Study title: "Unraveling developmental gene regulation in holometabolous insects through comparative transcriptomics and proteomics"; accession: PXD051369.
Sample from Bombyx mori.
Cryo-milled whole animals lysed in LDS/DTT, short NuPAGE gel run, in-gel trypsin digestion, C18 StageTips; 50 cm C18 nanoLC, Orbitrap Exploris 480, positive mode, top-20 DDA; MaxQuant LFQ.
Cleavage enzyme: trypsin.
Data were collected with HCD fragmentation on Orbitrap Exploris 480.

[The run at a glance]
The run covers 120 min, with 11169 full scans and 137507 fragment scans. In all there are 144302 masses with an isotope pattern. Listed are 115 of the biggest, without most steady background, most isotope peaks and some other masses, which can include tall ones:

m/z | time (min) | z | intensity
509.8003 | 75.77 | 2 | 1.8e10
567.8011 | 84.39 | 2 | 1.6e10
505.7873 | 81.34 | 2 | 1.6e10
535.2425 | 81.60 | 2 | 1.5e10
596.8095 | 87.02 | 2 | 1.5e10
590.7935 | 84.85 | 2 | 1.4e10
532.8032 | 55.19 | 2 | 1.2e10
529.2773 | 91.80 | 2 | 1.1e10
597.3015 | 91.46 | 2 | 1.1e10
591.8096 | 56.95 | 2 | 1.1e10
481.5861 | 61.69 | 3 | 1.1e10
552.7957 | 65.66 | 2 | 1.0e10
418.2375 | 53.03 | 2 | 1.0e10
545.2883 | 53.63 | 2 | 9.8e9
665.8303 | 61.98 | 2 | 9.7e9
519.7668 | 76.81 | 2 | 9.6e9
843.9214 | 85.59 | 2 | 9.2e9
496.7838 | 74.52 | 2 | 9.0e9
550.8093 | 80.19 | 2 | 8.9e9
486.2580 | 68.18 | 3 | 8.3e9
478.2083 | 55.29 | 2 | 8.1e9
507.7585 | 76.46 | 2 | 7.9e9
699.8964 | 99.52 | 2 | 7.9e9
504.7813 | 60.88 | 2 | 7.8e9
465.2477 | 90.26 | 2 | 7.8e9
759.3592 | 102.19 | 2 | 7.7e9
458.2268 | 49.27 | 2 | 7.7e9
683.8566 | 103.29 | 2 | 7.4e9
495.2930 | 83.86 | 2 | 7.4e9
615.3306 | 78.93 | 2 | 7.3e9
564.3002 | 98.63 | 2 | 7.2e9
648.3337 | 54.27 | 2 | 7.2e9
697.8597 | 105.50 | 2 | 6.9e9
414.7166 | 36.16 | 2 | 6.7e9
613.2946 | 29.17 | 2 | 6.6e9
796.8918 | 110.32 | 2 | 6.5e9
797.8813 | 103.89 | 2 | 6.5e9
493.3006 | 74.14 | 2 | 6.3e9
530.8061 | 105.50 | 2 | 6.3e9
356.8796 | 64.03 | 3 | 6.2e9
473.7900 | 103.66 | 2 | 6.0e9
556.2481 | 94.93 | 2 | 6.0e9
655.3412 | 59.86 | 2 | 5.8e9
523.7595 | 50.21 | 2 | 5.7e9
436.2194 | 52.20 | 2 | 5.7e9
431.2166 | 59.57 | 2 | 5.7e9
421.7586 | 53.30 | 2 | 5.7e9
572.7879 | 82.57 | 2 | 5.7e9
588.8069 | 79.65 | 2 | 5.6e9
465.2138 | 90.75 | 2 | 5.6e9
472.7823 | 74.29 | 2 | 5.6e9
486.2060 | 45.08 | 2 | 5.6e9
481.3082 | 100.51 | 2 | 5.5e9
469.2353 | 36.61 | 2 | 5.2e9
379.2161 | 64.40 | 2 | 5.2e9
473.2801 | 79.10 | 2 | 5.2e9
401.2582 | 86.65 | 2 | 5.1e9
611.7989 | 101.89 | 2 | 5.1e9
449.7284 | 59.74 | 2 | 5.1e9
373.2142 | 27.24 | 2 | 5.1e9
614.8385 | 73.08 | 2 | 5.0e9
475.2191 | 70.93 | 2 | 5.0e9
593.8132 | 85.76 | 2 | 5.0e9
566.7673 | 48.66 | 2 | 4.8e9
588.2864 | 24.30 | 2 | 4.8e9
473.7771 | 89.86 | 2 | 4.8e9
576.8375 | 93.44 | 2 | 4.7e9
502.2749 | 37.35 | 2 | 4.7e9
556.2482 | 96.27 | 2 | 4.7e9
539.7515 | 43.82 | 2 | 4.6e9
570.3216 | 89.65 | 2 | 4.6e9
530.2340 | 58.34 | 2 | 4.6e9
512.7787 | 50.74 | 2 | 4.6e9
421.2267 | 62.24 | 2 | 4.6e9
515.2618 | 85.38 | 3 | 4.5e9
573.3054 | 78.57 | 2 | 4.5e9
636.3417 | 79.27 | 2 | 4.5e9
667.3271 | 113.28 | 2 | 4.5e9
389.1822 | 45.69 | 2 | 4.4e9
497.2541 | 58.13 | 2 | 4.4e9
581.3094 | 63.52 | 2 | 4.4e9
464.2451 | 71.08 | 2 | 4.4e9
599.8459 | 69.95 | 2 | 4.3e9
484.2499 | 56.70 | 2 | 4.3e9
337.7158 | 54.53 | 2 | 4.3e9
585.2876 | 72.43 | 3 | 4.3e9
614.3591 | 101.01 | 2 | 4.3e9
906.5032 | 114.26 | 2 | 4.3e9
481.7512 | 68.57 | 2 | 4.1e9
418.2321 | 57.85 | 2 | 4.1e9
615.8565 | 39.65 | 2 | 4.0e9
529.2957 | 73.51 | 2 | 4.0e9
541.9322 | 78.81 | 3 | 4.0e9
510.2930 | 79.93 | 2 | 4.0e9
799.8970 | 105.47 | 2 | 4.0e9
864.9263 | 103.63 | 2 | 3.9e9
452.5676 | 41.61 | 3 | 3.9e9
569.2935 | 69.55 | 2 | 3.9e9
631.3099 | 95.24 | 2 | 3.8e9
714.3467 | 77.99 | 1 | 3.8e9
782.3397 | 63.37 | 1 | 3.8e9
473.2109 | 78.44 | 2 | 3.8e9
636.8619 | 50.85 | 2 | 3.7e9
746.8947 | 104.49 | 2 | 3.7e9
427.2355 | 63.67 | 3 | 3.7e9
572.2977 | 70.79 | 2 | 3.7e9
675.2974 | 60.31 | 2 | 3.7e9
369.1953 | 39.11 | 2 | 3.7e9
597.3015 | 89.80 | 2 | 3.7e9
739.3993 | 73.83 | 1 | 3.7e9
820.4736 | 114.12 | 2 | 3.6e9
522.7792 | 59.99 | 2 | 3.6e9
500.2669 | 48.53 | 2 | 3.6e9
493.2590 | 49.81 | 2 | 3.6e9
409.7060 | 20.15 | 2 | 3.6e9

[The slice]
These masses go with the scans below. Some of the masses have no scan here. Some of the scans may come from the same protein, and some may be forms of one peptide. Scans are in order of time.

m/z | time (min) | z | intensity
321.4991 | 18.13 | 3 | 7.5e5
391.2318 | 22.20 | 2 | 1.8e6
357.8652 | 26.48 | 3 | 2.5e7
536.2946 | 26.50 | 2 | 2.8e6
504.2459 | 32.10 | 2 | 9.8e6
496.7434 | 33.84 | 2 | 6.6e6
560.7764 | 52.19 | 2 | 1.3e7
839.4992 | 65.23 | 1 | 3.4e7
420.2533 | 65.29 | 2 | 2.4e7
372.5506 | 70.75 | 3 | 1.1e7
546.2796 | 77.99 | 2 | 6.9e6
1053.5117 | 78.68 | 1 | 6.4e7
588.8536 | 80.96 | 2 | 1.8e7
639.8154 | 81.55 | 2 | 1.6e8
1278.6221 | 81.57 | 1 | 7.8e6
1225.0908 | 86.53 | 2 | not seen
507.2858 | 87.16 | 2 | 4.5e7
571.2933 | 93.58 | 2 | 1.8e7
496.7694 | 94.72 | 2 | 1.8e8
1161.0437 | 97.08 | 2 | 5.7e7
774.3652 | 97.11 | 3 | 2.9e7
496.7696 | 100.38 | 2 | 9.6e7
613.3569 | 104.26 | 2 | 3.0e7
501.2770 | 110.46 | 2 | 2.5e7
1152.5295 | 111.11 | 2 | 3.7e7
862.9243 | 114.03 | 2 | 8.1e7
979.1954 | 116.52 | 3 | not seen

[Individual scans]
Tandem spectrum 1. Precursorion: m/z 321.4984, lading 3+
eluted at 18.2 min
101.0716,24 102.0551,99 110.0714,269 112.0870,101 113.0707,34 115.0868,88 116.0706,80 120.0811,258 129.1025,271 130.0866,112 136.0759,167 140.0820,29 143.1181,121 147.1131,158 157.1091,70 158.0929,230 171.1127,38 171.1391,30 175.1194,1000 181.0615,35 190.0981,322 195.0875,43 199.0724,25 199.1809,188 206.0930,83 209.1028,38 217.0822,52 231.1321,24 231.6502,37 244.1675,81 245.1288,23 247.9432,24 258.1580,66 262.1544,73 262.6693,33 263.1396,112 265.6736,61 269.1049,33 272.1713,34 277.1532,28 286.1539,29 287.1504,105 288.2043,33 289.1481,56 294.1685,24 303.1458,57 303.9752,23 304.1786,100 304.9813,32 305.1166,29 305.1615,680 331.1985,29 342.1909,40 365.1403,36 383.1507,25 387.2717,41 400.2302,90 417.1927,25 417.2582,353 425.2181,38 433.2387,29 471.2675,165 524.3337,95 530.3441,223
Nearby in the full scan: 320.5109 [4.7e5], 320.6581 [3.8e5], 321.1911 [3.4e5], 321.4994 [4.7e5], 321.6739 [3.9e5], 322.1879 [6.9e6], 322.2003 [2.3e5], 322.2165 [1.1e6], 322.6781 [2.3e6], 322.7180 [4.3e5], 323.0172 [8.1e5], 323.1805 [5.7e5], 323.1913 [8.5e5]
Hits:
1. DEGHHVIR (very high, 99%)
Peak labels: 175.1194 -> y1, 288.2043 -> y2, 387.2717 -> y3, 524.3337 -> y4, 262.6693 -> y4++, 331.1985 -> y5++, 157.1091 -> y1-H2O, 158.0929 -> y1-NH3, 217.0822 -> a2, 102.0551 -> E immonium, 110.0714 -> H immonium, 112.0870 -> R-NH3 immonium

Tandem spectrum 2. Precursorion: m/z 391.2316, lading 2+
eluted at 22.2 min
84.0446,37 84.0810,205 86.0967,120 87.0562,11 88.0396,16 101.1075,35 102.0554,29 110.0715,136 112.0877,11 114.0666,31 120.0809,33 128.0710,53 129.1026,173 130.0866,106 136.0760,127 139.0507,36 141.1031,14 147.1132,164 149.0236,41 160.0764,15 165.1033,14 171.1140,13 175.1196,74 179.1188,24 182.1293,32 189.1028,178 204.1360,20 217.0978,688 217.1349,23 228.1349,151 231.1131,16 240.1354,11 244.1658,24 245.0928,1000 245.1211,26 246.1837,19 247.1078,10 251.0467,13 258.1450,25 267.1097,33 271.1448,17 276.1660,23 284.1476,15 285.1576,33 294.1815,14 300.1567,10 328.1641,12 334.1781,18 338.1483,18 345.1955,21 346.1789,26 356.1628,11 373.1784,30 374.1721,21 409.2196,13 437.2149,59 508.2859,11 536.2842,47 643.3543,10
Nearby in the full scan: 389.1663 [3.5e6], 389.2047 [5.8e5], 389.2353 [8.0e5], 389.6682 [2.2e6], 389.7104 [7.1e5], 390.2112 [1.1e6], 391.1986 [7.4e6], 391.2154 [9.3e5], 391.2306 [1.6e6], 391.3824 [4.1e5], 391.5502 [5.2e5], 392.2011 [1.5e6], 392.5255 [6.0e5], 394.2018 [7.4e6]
Hits:
1. HEAVVVK (low, 55%)
2. VAEHVVK (very low, 20%)
3. something else (very low, 25%)
Another sequence also explains some of the peaks.
Peak labels (best match): 147.1132 -> y1, 246.1837 -> y2, 267.1097 -> b2, 338.1483 -> b3, 437.2149 -> b4, 536.2842 -> b5, 129.1026 -> y1-H2O, 130.0866 -> y1-NH3, 409.2196 -> a4, 508.2859 -> a5, 84.0446 -> E-H2O immonium, 84.0810 -> K-NH3 immonium, 101.1075 -> K immonium, 102.0554 -> E immonium, 110.0715 -> H immonium

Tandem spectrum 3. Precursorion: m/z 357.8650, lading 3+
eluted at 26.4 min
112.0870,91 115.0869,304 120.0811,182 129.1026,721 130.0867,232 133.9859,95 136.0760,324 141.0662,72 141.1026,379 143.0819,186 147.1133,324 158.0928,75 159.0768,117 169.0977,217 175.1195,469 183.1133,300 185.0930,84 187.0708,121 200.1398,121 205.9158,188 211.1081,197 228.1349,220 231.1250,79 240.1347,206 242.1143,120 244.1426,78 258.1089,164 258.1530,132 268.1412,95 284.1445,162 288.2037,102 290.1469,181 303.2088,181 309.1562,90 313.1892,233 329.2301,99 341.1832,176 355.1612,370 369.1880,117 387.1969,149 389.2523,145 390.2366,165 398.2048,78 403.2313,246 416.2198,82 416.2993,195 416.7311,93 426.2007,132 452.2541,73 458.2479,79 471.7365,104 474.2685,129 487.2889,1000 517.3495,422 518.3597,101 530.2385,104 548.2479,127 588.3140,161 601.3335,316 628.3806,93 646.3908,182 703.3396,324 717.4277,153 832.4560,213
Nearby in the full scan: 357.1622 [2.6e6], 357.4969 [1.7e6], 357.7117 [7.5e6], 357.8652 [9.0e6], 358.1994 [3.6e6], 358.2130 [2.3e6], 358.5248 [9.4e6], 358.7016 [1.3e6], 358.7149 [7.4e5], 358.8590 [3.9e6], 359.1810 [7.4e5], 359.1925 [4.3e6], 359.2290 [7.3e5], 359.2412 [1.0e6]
Hits:
1. PAADAETLRK (very high, 99%)
Peak labels: 147.1133 -> y1, 416.2993 -> y3, 517.3495 -> y4, 646.3908 -> y5, 717.4277 -> y6, 832.4560 -> y7, 416.7311 -> y7++, 452.2541 -> y8++, 169.0977 -> b2, 240.1347 -> b3, 355.1612 -> b4, 426.2007 -> b5, 129.1026 -> y1-H2O, 130.0867 -> y1-NH3, 200.1398 -> y3-NH3++, 628.3806 -> y5-H2O, 141.1026 -> a2, 398.2048 -> a5, 258.1089 -> internal AAD, 112.0870 -> R-NH3 immonium

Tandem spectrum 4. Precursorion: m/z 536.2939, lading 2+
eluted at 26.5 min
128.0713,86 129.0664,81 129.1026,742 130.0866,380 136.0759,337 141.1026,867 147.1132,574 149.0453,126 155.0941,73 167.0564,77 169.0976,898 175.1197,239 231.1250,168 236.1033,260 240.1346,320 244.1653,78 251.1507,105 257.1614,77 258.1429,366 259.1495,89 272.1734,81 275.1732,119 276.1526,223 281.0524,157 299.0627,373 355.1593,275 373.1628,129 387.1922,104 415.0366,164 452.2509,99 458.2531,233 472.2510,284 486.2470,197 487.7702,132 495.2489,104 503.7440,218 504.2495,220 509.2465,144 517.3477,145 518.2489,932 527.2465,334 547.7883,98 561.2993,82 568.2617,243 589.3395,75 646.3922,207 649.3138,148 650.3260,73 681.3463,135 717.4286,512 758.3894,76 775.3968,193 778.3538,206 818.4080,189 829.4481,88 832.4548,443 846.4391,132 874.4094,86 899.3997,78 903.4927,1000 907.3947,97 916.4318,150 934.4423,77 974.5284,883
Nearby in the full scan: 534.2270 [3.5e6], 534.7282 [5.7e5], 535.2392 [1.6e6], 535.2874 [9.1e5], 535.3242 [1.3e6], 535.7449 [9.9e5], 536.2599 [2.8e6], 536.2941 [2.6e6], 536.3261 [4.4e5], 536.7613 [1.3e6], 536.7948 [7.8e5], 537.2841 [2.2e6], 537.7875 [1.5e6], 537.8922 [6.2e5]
The same neutral mass as scan 3, at another charge and at about the same time. The peaks in common include scan 3's b3, b4, y1, y4, y5, y6, y7 and y8++.
Hits:
1. PAADAETLRK (very high, 99%)
Peak labels: 147.1132 -> y1, 517.3477 -> y4, 646.3922 -> y5, 717.4286 -> y6, 832.4548 -> y7, 903.4927 -> y8, 452.2509 -> y8++, 974.5284 -> y9, 487.7702 -> y9++, 169.0976 -> b2, 240.1346 -> b3, 355.1593 -> b4, 129.1026 -> y1-H2O, 130.0866 -> y1-NH3, 141.1026 -> a2

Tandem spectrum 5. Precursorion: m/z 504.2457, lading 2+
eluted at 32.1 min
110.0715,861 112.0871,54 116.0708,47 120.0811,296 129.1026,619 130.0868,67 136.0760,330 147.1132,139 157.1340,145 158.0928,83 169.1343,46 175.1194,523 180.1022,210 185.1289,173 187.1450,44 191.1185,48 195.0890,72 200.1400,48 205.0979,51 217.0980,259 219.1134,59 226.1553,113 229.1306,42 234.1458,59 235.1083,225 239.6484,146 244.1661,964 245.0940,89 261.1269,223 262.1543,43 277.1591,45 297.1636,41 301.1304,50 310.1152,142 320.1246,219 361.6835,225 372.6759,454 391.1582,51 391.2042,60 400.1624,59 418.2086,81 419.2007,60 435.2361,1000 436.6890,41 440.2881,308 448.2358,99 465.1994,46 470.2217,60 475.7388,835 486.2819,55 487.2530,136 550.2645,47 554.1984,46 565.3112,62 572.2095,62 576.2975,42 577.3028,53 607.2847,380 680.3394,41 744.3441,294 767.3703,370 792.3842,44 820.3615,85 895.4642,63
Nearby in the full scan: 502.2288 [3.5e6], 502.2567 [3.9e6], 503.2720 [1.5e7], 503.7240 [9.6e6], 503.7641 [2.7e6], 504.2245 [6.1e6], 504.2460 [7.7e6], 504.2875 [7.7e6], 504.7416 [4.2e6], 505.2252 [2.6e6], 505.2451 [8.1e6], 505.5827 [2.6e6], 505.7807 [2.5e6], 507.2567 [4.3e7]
Hits: unknown

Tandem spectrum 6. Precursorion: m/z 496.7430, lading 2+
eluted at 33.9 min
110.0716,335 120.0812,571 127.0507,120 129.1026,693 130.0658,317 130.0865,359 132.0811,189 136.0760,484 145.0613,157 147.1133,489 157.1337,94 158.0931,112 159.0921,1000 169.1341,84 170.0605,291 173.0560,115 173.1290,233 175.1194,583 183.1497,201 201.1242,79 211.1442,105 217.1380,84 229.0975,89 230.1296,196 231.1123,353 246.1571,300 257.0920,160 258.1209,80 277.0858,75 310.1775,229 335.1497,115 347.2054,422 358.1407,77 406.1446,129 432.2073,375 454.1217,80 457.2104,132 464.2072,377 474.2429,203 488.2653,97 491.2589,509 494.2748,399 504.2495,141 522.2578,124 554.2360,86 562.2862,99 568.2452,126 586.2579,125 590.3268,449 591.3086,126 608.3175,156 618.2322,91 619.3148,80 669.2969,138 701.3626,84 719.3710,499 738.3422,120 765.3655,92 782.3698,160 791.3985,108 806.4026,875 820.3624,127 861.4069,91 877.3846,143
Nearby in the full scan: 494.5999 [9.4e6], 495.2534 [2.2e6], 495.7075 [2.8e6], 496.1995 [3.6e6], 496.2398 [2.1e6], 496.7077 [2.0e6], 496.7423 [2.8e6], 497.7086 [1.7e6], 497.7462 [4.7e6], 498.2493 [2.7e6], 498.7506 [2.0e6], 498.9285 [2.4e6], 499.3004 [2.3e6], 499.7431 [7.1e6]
Hits:
1. WSEVSQTR (very high, 99%)
Peak labels: 175.1194 -> y1, 491.2589 -> y4, 590.3268 -> y5, 719.3710 -> y6, 806.4026 -> y7, 158.0931 -> y1-NH3, 701.3626 -> y6-H2O, 159.0921 -> W immonium

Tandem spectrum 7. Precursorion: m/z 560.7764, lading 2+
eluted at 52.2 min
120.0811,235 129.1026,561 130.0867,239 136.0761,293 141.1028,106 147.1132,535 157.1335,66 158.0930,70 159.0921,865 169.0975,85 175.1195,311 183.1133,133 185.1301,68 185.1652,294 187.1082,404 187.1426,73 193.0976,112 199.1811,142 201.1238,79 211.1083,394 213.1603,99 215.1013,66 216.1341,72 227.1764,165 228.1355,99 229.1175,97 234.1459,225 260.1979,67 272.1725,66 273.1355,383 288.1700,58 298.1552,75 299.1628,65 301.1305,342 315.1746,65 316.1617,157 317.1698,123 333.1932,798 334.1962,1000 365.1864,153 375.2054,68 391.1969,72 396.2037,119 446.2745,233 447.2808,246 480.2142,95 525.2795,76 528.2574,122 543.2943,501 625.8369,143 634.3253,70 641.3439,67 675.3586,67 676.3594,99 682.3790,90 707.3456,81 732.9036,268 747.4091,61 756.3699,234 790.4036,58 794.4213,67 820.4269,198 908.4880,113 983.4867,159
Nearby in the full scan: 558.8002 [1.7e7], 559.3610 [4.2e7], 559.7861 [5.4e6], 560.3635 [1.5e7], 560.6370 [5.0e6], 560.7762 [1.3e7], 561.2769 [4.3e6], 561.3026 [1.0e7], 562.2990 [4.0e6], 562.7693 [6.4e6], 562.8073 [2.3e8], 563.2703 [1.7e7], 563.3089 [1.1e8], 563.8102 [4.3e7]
Hits:
1. HYLNIDMSK (very high, 99%)
Peak labels: 147.1132 -> y1, 234.1459 -> y2, 365.1864 -> y3, 480.2142 -> y4, 707.3456 -> y6, 820.4269 -> y7, 983.4867 -> y8, 301.1305 -> b2, 528.2574 -> b4, 641.3439 -> b5, 756.3699 -> b6, 129.1026 -> y1-H2O, 130.0867 -> y1-NH3, 216.1341 -> y2-H2O, 396.2037 -> b3-H2O, 273.1355 -> a2, 391.1969 -> internal YLN, 136.0761 -> Y immonium

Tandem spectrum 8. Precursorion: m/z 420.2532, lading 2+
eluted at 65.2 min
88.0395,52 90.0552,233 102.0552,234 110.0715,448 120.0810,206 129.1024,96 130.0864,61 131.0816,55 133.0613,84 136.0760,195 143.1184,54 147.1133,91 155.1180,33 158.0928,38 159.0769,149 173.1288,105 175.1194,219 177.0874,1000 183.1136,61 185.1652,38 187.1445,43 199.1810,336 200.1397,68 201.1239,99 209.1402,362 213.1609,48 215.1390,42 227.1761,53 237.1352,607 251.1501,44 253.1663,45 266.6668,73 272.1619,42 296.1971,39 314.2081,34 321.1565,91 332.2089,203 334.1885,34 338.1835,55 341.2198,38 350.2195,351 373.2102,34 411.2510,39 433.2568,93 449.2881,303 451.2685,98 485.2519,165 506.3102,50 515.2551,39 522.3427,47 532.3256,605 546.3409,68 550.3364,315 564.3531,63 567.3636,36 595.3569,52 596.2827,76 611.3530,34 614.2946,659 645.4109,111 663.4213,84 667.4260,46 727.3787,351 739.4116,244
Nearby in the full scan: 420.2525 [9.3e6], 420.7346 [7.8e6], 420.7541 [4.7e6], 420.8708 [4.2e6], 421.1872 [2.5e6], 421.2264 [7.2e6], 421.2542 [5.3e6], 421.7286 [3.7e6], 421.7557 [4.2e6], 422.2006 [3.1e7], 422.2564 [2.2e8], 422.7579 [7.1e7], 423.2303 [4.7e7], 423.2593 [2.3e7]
Hits:
1. HVLVTLSA (very high, 99%)
Peak labels: 90.0552 -> y1, 177.0874 -> y2, 237.1352 -> b2, 350.2195 -> b3, 449.2881 -> b4, 550.3364 -> b5, 663.4213 -> b6, 159.0769 -> y2-H2O, 272.1619 -> y3-H2O, 373.2102 -> y4-H2O, 532.3256 -> b5-H2O, 266.6668 -> b5-H2O++, 645.4109 -> b6-H2O, 209.1402 -> a2, 522.3427 -> a5, 411.2510 -> prec-H2O++, 173.1288 -> internal VT-CO, 183.1136 -> internal VT-H2O, 185.1652 -> internal VL-CO, 187.1445 -> internal TL-CO, 201.1239 -> internal VT, 213.1609 -> internal VL, 215.1390 -> internal TL, 296.1971 -> internal LVT-H2O, 314.2081 -> internal LVT, 110.0715 -> H immonium

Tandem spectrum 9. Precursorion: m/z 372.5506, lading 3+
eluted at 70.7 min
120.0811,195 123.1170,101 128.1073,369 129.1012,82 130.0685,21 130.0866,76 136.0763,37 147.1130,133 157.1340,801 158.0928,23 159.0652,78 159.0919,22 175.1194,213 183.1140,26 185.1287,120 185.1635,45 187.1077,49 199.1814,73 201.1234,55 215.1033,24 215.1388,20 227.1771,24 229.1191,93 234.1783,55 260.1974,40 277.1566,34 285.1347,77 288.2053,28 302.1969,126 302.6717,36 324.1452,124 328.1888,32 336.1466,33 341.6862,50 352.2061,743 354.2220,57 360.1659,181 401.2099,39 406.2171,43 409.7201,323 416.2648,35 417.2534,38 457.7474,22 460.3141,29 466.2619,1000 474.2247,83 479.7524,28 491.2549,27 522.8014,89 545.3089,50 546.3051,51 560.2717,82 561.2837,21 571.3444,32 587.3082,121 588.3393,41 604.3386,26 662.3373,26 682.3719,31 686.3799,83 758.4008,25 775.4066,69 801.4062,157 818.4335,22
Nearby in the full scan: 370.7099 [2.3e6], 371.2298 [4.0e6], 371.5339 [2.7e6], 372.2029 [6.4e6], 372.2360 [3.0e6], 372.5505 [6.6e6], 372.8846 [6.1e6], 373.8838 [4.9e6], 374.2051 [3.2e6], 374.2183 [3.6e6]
Hits:
1. AIIDVLC(cam)RR (very high, 99%)
Peak labels: 175.1194 -> y1, 491.2549 -> y3, 604.3386 -> y4, 302.6717 -> y4++, 352.2061 -> y5++, 818.4335 -> y6, 409.7201 -> y6++, 466.2619 -> y7++, 522.8014 -> y8++, 185.1287 -> b2, 158.0928 -> y1-NH3, 474.2247 -> y3-NH3, 587.3082 -> y4-NH3, 686.3799 -> y5-NH3, 801.4062 -> y6-NH3, 401.2099 -> y6-NH3++, 457.7474 -> y7-NH3++, 157.1340 -> a2, 187.1077 -> internal DV-CO, 199.1814 -> internal II-CO, 201.1234 -> internal ID-CO, 215.1033 -> internal DV, 227.1771 -> internal II, 229.1191 -> internal ID, 328.1888 -> internal IDV

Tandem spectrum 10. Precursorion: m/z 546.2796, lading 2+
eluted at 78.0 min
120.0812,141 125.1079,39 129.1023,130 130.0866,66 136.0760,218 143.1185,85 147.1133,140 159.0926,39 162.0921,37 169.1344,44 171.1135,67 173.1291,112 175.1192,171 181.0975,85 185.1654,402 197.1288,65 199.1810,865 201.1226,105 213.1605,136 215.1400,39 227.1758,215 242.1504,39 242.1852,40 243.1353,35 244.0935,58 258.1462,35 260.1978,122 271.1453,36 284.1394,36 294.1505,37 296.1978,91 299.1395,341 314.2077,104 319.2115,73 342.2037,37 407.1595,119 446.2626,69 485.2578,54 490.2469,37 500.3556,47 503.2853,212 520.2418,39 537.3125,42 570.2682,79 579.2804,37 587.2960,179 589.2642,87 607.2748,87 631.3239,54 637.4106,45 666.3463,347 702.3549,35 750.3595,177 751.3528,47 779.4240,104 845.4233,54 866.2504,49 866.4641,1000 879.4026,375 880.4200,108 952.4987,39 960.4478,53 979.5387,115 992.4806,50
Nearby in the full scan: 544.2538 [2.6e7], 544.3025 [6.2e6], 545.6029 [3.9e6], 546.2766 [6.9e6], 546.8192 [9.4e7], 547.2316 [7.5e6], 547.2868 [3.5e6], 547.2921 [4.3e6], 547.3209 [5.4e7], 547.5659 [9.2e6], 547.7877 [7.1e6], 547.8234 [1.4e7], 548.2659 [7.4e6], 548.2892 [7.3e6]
Hits:
1. VIEYPWER (very high, 99%)
Peak labels: 175.1192 -> y1, 490.2469 -> y3, 587.2960 -> y4, 294.1505 -> y4++, 750.3595 -> y5, 879.4026 -> y6, 992.4806 -> y7, 213.1605 -> b2, 342.2037 -> b3, 570.2682 -> y4-NH3, 185.1654 -> a2, 314.2077 -> a3, 136.0760 -> Y immonium, 159.0926 -> W immonium
Likely also present: IISLYGGEIK (2+), giving 147.1133 -> y1, 227.1758 -> b2, 260.1978 -> y2, 446.2626 -> y4, 503.2853 -> y5, 666.3463 -> y6, 866.4641 -> y8

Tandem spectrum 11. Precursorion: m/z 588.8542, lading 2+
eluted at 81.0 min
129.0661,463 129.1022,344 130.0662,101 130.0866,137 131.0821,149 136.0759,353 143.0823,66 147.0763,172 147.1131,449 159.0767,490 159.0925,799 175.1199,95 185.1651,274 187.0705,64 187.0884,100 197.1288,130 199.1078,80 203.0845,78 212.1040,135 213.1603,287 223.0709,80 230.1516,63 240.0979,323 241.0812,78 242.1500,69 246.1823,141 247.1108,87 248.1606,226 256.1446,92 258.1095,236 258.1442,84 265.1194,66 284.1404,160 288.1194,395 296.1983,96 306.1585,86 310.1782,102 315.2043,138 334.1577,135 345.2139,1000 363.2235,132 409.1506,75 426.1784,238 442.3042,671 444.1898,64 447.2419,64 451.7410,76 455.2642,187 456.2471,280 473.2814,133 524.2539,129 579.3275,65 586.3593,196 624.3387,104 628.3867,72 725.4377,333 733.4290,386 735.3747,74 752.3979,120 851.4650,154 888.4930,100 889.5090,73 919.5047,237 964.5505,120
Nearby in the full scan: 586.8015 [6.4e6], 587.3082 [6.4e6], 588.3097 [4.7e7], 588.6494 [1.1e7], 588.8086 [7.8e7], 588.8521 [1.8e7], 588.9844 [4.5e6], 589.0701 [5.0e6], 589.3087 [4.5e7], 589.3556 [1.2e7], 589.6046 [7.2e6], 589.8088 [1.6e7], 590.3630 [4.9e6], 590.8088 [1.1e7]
Hits:
1. VLIVQASAFTK (high, 95%)
Peak labels: 147.1131 -> y1, 248.1606 -> y2, 624.3387 -> y6, 752.3979 -> y7, 851.4650 -> y8, 964.5505 -> y9, 213.1603 -> b2, 129.1022 -> y1-H2O, 130.0866 -> y1-NH3, 230.1516 -> y2-H2O, 735.3747 -> y7-NH3, 185.1651 -> a2
Likely also present: EQWFLQPTK (2+), giving 258.1095 -> b2, 345.2139 -> y3, 444.1898 -> b3, 586.3593 -> y5, 733.4290 -> y6, 919.5047 -> y7

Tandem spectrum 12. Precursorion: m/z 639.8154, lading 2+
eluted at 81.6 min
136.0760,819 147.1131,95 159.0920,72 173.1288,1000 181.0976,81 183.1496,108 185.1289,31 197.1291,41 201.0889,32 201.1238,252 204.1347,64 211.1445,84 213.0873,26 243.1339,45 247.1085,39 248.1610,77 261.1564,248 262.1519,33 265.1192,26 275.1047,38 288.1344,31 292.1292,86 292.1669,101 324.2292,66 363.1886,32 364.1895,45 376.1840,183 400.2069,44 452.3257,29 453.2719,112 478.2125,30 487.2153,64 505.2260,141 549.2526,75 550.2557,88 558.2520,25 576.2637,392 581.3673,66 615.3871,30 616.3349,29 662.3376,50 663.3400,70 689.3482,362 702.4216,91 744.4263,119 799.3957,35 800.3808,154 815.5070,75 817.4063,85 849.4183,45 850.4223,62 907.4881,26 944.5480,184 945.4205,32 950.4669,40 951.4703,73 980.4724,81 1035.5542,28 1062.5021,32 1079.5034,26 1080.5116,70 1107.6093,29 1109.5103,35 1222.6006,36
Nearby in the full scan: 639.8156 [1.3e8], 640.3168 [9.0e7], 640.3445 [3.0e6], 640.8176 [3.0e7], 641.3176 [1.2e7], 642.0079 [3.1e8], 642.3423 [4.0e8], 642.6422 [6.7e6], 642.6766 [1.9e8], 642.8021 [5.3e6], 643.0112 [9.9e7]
Hits:
1. SLETWIADDTK (very high, 99%)
Peak labels: 147.1131 -> y1, 248.1610 -> y2, 363.1886 -> y3, 478.2125 -> y4, 549.2526 -> y5, 662.3376 -> y6, 201.1238 -> b2, 173.1288 -> a2, 159.0920 -> W immonium

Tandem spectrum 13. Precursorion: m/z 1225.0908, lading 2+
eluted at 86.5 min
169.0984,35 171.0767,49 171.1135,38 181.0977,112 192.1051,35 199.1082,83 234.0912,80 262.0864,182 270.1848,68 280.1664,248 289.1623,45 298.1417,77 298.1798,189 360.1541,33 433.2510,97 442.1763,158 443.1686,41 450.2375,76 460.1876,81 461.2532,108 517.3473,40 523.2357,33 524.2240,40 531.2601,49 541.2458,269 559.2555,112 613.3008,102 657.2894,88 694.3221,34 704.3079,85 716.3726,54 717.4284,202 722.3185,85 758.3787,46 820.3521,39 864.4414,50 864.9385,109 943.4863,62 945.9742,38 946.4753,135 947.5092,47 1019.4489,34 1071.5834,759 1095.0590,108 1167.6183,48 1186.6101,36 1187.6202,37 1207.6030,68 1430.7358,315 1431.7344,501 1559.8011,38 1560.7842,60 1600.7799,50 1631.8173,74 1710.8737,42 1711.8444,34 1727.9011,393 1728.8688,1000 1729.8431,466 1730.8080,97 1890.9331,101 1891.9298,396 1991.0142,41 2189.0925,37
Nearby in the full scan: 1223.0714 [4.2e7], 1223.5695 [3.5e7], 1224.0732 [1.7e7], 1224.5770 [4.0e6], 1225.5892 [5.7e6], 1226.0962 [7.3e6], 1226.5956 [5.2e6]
Hits:
1. C(cam)TPTVYPAEPFDPAADAETLRK (high, 90%)
Peak labels: 517.3473 -> y4, 717.4284 -> y6, 1071.5834 -> y10, 1186.6101 -> y11, 1430.7358 -> y13, 864.4414 -> y16++, 1890.9331 -> y17, 945.9742 -> y17++, 262.0864 -> b2, 460.1876 -> b4, 559.2555 -> b5, 722.3185 -> b6, 1019.4489 -> b9, 442.1763 -> b4-H2O, 541.2458 -> b5-H2O, 704.3079 -> b6-H2O, 234.0912 -> a2, 531.2601 -> a5, 694.3221 -> a6, 280.1664 -> internal PTV-H2O, 298.1417 -> internal PAE, 298.1798 -> internal PTV, 360.1541 -> internal PFD, 657.2894 -> internal PAEPFD, 1187.6202 -> y11 M+1, 1431.7344 -> y13 M+1

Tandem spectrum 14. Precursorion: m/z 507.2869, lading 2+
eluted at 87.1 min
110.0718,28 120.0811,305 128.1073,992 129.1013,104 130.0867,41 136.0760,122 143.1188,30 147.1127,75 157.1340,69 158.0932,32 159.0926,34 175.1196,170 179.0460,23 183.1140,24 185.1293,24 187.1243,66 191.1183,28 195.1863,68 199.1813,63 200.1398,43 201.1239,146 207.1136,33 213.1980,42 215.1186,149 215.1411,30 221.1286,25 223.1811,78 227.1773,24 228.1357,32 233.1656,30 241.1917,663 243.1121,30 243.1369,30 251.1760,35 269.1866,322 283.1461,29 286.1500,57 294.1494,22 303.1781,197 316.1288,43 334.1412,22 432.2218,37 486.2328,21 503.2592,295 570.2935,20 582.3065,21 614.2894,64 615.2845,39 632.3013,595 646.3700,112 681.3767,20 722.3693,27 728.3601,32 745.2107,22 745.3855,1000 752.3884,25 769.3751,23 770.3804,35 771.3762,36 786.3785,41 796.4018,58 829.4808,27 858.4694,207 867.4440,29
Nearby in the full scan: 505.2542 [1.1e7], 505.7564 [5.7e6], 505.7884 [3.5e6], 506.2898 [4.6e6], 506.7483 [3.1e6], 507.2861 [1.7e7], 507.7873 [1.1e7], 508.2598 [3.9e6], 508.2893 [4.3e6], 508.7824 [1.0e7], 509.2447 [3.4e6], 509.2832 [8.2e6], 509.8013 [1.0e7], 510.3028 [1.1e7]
Hits: none found
Part of the spectrum fits: FADVMIYR (2+), giving 175.1196 -> y1, 334.1412 -> b3, 582.3065 -> y4, 681.3767 -> y5, 796.4018 -> y6, 867.4440 -> y7

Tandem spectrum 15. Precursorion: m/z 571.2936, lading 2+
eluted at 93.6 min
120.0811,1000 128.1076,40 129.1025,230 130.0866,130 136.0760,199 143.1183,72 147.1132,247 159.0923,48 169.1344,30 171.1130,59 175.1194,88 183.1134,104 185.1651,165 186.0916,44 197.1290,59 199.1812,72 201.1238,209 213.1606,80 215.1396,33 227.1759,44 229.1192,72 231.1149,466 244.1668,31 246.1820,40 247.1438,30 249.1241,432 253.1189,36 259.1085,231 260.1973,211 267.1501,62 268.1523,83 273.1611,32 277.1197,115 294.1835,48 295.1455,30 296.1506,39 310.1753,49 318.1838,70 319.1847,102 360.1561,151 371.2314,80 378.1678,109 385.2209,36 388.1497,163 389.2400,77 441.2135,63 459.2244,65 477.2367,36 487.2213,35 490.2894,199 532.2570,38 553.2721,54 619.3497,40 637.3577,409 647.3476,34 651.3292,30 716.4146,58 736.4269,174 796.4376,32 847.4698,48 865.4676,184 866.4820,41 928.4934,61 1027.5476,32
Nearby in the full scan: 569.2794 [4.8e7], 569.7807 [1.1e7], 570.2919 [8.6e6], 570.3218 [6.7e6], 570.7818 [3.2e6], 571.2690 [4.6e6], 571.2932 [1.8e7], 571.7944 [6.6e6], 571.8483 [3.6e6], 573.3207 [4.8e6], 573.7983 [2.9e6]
Hits:
1. EFEVFTELK (very high, 99%)
Peak labels: 147.1132 -> y1, 260.1973 -> y2, 389.2400 -> y3, 490.2894 -> y4, 637.3577 -> y5, 319.1847 -> y5++, 736.4269 -> y6, 865.4676 -> y7, 277.1197 -> b2, 129.1025 -> y1-H2O, 130.0866 -> y1-NH3, 371.2314 -> y3-H2O, 619.3497 -> y5-H2O, 310.1753 -> y5-H2O++, 259.1085 -> b2-H2O, 388.1497 -> b3-H2O, 487.2213 -> b4-H2O, 249.1241 -> a2, 378.1678 -> a3, 201.1238 -> internal EV-CO, 229.1192 -> internal EV, 247.1438 -> internal VF, 477.2367 -> internal EVFT, 120.0811 -> F immonium

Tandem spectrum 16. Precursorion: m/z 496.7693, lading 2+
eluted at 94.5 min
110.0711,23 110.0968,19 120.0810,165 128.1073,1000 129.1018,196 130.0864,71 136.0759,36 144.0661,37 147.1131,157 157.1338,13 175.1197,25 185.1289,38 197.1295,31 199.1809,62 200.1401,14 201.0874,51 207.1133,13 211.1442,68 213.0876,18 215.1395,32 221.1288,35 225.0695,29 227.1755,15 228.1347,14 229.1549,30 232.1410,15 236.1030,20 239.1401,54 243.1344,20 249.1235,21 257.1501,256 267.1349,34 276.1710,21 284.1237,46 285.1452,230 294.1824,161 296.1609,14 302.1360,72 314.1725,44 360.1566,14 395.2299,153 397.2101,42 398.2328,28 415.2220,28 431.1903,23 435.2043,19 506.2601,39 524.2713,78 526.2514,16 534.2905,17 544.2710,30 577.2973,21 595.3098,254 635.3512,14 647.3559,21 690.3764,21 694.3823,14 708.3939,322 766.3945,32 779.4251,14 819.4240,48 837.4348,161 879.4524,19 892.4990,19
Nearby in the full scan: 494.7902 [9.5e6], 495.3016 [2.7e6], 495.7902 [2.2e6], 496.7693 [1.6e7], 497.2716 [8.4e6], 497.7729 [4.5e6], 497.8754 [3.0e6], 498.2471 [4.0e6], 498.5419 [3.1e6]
Hits:
1. (ac)-LEIAETFK (moderate, 80%)
2. something else (very low, 20%)
Peak labels: 147.1131 -> y1, 294.1824 -> y2, 395.2299 -> y3, 524.2713 -> y4, 595.3098 -> y5, 708.3939 -> y6, 837.4348 -> y7, 285.1452 -> b2, 398.2328 -> b3, 129.1018 -> y1-H2O, 130.0864 -> y1-NH3, 276.1710 -> y2-H2O, 506.2601 -> y4-H2O, 577.2973 -> y5-H2O, 819.4240 -> y7-H2O, 267.1349 -> b2-H2O, 128.1073 -> a1, 257.1501 -> a2, 157.1338 -> internal IA-CO, 185.1289 -> internal IA, 201.0874 -> internal AE, 215.1395 -> internal EI-CO, 221.1288 -> internal TF-CO, 243.1344 -> internal EI, 249.1235 -> internal TF, 284.1237 -> internal AET-H2O, 296.1609 -> internal EIA-H2O, 302.1360 -> internal AET, 314.1725 -> internal EIA, 415.2220 -> internal IAET, 120.0810 -> F immonium

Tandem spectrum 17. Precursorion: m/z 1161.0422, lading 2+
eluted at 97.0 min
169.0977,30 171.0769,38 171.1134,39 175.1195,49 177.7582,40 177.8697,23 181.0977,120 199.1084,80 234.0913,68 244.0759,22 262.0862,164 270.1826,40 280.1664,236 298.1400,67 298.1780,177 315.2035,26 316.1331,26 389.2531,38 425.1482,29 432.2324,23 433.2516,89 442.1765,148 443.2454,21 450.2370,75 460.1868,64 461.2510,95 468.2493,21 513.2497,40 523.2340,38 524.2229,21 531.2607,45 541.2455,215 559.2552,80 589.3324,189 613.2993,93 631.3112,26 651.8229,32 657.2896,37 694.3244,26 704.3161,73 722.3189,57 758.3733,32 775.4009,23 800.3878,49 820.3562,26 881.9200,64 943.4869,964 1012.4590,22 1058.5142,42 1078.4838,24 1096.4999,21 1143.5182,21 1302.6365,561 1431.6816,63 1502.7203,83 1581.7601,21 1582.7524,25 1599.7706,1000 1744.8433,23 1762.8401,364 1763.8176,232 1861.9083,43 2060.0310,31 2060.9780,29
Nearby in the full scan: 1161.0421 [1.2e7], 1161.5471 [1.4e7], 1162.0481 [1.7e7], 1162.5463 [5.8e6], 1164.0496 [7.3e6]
Compared with scan 13, the neutral mass is about 128.10 Da lighter. Shared peaks include that scan's b2, b4, b5 and b6. Moved by the same mass: scan 13's y4 to 389.2531 (y3 here), y6 to 589.3324 (y5 here), y10 to 943.4869 (y9 here), y11 to 1058.5142 (y10 here), y13 to 1302.6365 (y12 here).
Hits:
1. C(cam)TPTVYPAEPFDPAADAETLR (very high, 99%)
Peak labels: 175.1195 -> y1, 389.2531 -> y3, 589.3324 -> y5, 775.4009 -> y7, 943.4869 -> y9, 1058.5142 -> y10, 1302.6365 -> y12, 651.8229 -> y12++, 1431.6816 -> y13, 1502.7203 -> y14, 1599.7706 -> y15, 800.3878 -> y15++, 1762.8401 -> y16, 881.9200 -> y16++, 1861.9083 -> y17, 262.0862 -> b2, 460.1868 -> b4, 559.2552 -> b5, 722.3189 -> b6, 758.3733 -> y7-NH3, 1581.7601 -> y15-H2O, 1582.7524 -> y15-NH3, 244.0759 -> b2-H2O, 442.1765 -> b4-H2O, 541.2455 -> b5-H2O, 704.3161 -> b6-H2O, 234.0913 -> a2, 531.2607 -> a5, 694.3244 -> a6, 169.0977 -> internal PA, 171.1134 -> internal TP-CO, 181.0977 -> internal TP-H2O, 199.1084 -> internal TP, 280.1664 -> internal PTV-H2O, 298.1400 -> internal PAE, 298.1780 -> internal PTV, 657.2896 -> internal PAEPFD

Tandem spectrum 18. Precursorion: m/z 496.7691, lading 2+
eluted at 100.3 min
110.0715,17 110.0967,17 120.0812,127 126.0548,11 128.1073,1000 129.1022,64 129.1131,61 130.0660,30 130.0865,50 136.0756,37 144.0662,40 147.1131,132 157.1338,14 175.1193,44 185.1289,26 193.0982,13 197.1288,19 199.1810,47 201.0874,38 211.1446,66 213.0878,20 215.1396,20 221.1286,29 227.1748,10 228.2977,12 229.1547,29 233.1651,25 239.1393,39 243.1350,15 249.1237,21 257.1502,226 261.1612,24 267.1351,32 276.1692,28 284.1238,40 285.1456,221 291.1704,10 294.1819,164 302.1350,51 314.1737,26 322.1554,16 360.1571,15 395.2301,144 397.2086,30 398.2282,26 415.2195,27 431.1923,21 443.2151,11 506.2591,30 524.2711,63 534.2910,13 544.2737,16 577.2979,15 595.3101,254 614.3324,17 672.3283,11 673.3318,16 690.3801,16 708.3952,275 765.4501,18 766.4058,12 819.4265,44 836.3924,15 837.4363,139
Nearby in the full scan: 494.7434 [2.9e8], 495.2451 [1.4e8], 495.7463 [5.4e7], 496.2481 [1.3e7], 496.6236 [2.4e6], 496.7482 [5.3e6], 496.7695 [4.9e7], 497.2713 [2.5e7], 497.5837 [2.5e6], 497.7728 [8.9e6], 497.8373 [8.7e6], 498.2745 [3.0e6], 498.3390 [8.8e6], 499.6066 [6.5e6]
Hits:
1. (ac)-LEIAETFK (moderate, 80%)
2. something else (very low, 20%)
Peak labels: 147.1131 -> y1, 294.1819 -> y2, 395.2301 -> y3, 524.2711 -> y4, 595.3101 -> y5, 708.3952 -> y6, 837.4363 -> y7, 285.1456 -> b2, 398.2282 -> b3, 129.1022 -> y1-H2O, 130.0865 -> y1-NH3, 276.1692 -> y2-H2O, 506.2591 -> y4-H2O, 577.2979 -> y5-H2O, 690.3801 -> y6-H2O, 819.4265 -> y7-H2O, 267.1351 -> b2-H2O, 128.1073 -> a1, 257.1502 -> a2, 157.1338 -> internal IA-CO, 185.1289 -> internal IA, 201.0874 -> internal AE, 215.1396 -> internal EI-CO, 221.1286 -> internal TF-CO, 243.1350 -> internal EI, 249.1237 -> internal TF, 284.1238 -> internal AET-H2O, 302.1350 -> internal AET, 314.1737 -> internal EIA, 415.2195 -> internal IAET, 443.2151 -> internal EIAE, 120.0812 -> F immonium

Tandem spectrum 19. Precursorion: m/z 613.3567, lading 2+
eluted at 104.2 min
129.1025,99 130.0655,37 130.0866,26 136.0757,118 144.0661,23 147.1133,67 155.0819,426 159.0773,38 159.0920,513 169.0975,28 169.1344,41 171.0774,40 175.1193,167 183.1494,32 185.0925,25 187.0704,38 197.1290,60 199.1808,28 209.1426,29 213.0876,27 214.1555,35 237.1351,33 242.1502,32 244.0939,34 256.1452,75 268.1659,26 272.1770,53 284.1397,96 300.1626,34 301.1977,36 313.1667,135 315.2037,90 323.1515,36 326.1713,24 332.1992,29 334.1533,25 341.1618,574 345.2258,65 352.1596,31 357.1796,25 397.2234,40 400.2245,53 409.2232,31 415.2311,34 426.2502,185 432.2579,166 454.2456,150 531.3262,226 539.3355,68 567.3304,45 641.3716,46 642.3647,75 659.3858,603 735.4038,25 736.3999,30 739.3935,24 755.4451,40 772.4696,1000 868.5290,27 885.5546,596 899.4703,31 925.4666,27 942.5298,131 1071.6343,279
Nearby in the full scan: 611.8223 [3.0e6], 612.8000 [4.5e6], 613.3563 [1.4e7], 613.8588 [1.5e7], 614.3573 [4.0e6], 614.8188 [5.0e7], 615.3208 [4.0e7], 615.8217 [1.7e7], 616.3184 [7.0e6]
Hits:
1. GPWLLQVSGLR (very high, 99%)
Peak labels: 175.1193 -> y1, 345.2258 -> y3, 432.2579 -> y4, 531.3262 -> y5, 659.3858 -> y6, 772.4696 -> y7, 885.5546 -> y8, 1071.6343 -> y9, 155.0819 -> b2, 341.1618 -> b3, 454.2456 -> b4, 567.3304 -> b5, 415.2311 -> y4-NH3, 641.3716 -> y6-H2O, 642.3647 -> y6-NH3, 755.4451 -> y7-NH3, 868.5290 -> y8-NH3, 323.1515 -> b3-H2O, 313.1667 -> a3, 426.2502 -> a4, 539.3355 -> a5, 214.1555 -> internal LQ-CO, 242.1502 -> internal LQ, 256.1452 -> internal PW-CO, 284.1397 -> internal PW, 397.2234 -> internal PWL, 159.0920 -> W immonium

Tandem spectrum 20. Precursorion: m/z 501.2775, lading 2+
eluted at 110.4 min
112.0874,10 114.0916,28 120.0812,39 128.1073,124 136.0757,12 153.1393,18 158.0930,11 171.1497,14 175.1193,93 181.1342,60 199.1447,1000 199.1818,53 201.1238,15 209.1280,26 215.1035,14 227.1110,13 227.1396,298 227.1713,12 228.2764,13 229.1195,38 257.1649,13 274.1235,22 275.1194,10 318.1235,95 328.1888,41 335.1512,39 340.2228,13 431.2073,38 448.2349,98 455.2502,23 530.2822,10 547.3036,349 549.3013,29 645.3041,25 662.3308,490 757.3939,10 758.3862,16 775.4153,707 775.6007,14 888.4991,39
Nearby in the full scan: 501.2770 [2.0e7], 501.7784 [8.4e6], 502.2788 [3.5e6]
Hits:
1. (ac)-AIIDVLC(cam)R (high, 85%)
2. something else (very low, 15%)
Peak labels: 175.1193 -> y1, 335.1512 -> y2, 448.2349 -> y3, 547.3036 -> y4, 662.3308 -> y5, 775.4153 -> y6, 888.4991 -> y7, 227.1396 -> b2, 340.2228 -> b3, 455.2502 -> b4, 158.0930 -> y1-NH3, 318.1235 -> y2-NH3, 431.2073 -> y3-NH3, 530.2822 -> y4-NH3, 645.3041 -> y5-NH3, 758.3862 -> y6-NH3, 209.1280 -> b2-H2O, 199.1447 -> a2, 201.1238 -> internal ID-CO, 215.1035 -> internal DV, 229.1195 -> internal ID, 274.1235 -> internal LC(cam), 328.1888 -> internal IDV, 112.0874 -> R-NH3 immonium

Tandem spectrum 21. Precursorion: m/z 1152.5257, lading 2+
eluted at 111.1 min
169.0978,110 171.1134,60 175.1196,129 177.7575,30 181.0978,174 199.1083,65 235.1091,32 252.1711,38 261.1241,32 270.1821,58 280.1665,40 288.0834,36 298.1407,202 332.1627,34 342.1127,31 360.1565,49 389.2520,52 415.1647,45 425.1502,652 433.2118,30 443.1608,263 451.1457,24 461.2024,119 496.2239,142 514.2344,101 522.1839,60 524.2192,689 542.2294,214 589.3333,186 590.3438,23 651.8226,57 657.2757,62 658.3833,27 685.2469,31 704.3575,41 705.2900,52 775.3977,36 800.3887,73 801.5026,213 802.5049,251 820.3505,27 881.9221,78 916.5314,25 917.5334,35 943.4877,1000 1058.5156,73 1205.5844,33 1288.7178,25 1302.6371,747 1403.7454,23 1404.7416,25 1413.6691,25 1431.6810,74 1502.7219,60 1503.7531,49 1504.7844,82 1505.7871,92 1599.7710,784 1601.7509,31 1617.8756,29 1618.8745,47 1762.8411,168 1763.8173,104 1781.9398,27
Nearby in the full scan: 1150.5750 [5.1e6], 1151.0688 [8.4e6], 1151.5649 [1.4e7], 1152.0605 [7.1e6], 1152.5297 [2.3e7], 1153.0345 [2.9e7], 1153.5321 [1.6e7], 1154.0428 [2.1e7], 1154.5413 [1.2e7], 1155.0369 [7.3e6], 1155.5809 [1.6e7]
Compared with scan 17, the neutral mass is about 17.03 Da lighter. Recurring here: that scan's y12, y12++, y13, y14, y15, y15++, y16 and y16++. Moved by the same mass: scan 17's b4 to 443.1608, b5 to 542.2294, b6 to 705.2900.
Hits:
1. C(pyrocam)TPTVYPAEPFDPAADAETLR (moderate, 70%)
2. something else (very low, 30%)
Peak labels: 175.1196 -> y1, 389.2520 -> y3, 589.3333 -> y5, 704.3575 -> y6, 775.3977 -> y7, 943.4877 -> y9, 1058.5156 -> y10, 1205.5844 -> y11, 1302.6371 -> y12, 651.8226 -> y12++, 1431.6810 -> y13, 1502.7219 -> y14, 1599.7710 -> y15, 800.3887 -> y15++, 1762.8411 -> y16, 881.9221 -> y16++, 342.1127 -> b3, 443.1608 -> b4, 542.2294 -> b5, 705.2900 -> b6, 1413.6691 -> y13-H2O, 425.1502 -> b4-H2O, 524.2192 -> b5-H2O, 415.1647 -> a4, 514.2344 -> a5, 169.0978 -> internal PA, 171.1134 -> internal TP-CO, 181.0978 -> internal TP-H2O, 199.1083 -> internal TP, 261.1241 -> internal YP, 298.1407 -> internal PAE, 332.1627 -> internal YPA, 360.1565 -> internal PFD, 461.2024 -> internal YPAE

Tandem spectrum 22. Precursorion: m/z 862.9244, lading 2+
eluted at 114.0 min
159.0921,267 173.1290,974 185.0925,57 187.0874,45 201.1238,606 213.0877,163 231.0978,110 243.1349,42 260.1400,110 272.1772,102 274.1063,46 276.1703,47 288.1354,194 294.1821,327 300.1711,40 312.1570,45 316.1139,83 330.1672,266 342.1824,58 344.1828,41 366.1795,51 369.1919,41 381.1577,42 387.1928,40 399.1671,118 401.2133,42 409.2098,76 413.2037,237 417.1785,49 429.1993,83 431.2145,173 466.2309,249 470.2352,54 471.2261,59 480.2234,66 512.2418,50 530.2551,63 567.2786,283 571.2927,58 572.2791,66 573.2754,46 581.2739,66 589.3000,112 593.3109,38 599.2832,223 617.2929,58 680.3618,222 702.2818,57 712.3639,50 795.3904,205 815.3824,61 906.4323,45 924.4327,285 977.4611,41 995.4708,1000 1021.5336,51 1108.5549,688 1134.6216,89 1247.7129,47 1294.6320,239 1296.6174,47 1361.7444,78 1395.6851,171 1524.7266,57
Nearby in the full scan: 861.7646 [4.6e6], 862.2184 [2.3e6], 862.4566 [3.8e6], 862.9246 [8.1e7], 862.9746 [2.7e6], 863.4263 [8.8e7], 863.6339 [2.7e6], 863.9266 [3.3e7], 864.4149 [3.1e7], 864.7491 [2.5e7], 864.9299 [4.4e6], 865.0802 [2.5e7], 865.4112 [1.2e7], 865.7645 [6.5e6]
Hits:
1. SLETWIAEDLTGDFK (very high, 99%)
Peak labels: 294.1821 -> y2, 409.2098 -> y3, 466.2309 -> y4, 567.2786 -> y5, 680.3618 -> y6, 795.3904 -> y7, 924.4327 -> y8, 995.4708 -> y9, 1108.5549 -> y10, 1294.6320 -> y11, 1395.6851 -> y12, 1524.7266 -> y13, 201.1238 -> b2, 330.1672 -> b3, 431.2145 -> b4, 617.2929 -> b5, 276.1703 -> y2-H2O, 977.4611 -> y9-H2O, 312.1570 -> b3-H2O, 413.2037 -> b4-H2O, 599.2832 -> b5-H2O, 712.3639 -> b6-H2O, 173.1290 -> a2, 589.3000 -> a5, 213.0877 -> internal ET-H2O, 231.0978 -> internal ET, 243.1349 -> internal LE, 260.1400 -> internal TW-CO, 272.1772 -> internal WI-CO, 274.1063 -> internal TGD, 288.1354 -> internal TW, 300.1711 -> internal WI, 316.1139 -> internal AED, 344.1828 -> internal LET, 399.1671 -> internal ETW-H2O, 417.1785 -> internal ETW, 429.1993 -> internal IAED, 159.0921 -> W immonium

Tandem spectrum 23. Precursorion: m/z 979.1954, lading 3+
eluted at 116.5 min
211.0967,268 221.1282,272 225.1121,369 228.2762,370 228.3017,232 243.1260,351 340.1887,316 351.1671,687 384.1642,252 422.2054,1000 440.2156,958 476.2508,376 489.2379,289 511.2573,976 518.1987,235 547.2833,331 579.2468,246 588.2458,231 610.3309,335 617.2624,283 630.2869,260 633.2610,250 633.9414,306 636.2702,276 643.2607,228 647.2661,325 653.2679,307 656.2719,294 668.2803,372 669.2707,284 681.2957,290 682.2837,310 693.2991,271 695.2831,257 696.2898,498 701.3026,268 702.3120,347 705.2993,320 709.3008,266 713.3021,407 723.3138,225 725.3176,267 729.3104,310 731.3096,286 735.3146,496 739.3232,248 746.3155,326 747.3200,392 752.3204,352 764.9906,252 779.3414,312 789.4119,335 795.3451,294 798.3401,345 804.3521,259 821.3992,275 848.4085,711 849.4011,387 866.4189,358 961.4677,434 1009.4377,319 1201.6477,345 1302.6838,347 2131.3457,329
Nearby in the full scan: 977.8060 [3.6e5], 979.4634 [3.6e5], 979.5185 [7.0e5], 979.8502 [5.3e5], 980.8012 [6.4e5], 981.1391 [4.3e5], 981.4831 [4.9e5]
Hits: unknown

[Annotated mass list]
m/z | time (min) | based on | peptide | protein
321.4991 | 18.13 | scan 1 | DEGHHVIR | Uricase (Q3HWK9)
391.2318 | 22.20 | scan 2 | HEAVVVK (uncertain) | Uricase (Q3HWK9), if the peptide is right
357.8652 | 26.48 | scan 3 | PAADAETLRK | Annexin (Q9NL61)
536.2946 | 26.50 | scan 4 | PAADAETLRK | Annexin (Q9NL61)
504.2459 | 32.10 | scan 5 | unlabelled | -
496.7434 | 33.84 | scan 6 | WSEVSQTR | Uricase (Q3HWK9)
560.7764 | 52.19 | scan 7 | HYLNIDMSK | Uricase (Q3HWK9)
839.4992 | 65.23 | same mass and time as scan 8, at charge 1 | HVLVTLSA | a variant or close relative of Annexin (Q9NL61)
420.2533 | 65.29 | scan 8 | HVLVTLSA | a variant or close relative of Annexin (Q9NL61)
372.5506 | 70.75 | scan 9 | AIIDVLC(cam)RR | Annexin (Q9NL61)
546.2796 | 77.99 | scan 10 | VIEYPWER | Uricase (Q3HWK9)
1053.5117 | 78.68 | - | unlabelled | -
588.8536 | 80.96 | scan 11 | VLIVQASAFTK | apyrase (A0A8R2QYU6)
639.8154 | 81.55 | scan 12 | SLETWIADDTK | a variant or close relative of Annexin (Q9NL61)
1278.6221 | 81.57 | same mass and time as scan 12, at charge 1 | SLETWIADDTK | a variant or close relative of Annexin (Q9NL61)
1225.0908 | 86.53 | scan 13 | C(cam)TPTVYPAEPFDPAADAETLRK | Annexin (Q9NL61)
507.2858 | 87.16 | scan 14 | unlabelled | -
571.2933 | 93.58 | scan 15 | EFEVFTELK | Uricase (Q3HWK9)
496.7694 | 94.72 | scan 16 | (ac)-LEIAETFK (uncertain) | Annexin (Q9NL61), if the peptide is right
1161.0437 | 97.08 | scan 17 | C(cam)TPTVYPAEPFDPAADAETLR | Annexin (Q9NL61)
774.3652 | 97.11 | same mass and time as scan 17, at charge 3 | C(cam)TPTVYPAEPFDPAADAETLR | Annexin (Q9NL61)
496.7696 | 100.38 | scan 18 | (ac)-LEIAETFK (uncertain) | Annexin (Q9NL61), if the peptide is right
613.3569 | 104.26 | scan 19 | GPWLLQVSGLR | apyrase (A0A8R2QYU6)
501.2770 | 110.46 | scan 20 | (ac)-AIIDVLC(cam)R | Annexin (Q9NL61)
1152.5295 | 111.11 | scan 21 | C(pyrocam)TPTVYPAEPFDPAADAETLR (uncertain) | Annexin (Q9NL61), if the peptide is right
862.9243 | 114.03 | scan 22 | SLETWIAEDLTGDFK | a variant or close relative of Annexin (Q9NL61)
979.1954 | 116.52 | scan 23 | unlabelled | -

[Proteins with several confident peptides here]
- Scans 1, 6, 7, 10 and 15: 5 peptides of Uricase (692784, Q3HWK9). These scans cover residues 63-79, 141-148, 168-175 and 292-300 of its 337 residues. Scan 2 may belong here too.
- Scans 3, 4, 8, 9, 12, 13, 17, 20 and 22: 8 peptides of Annexin (692381, Q9NL61) or of its close relatives. Scans 16, 18 and 21 may belong here too.
- Scans 11 and 19: 2 peptides of apyrase (A0A8R2QYU6). These scans cover residues 314-324 and 481-491 of its 579 residues.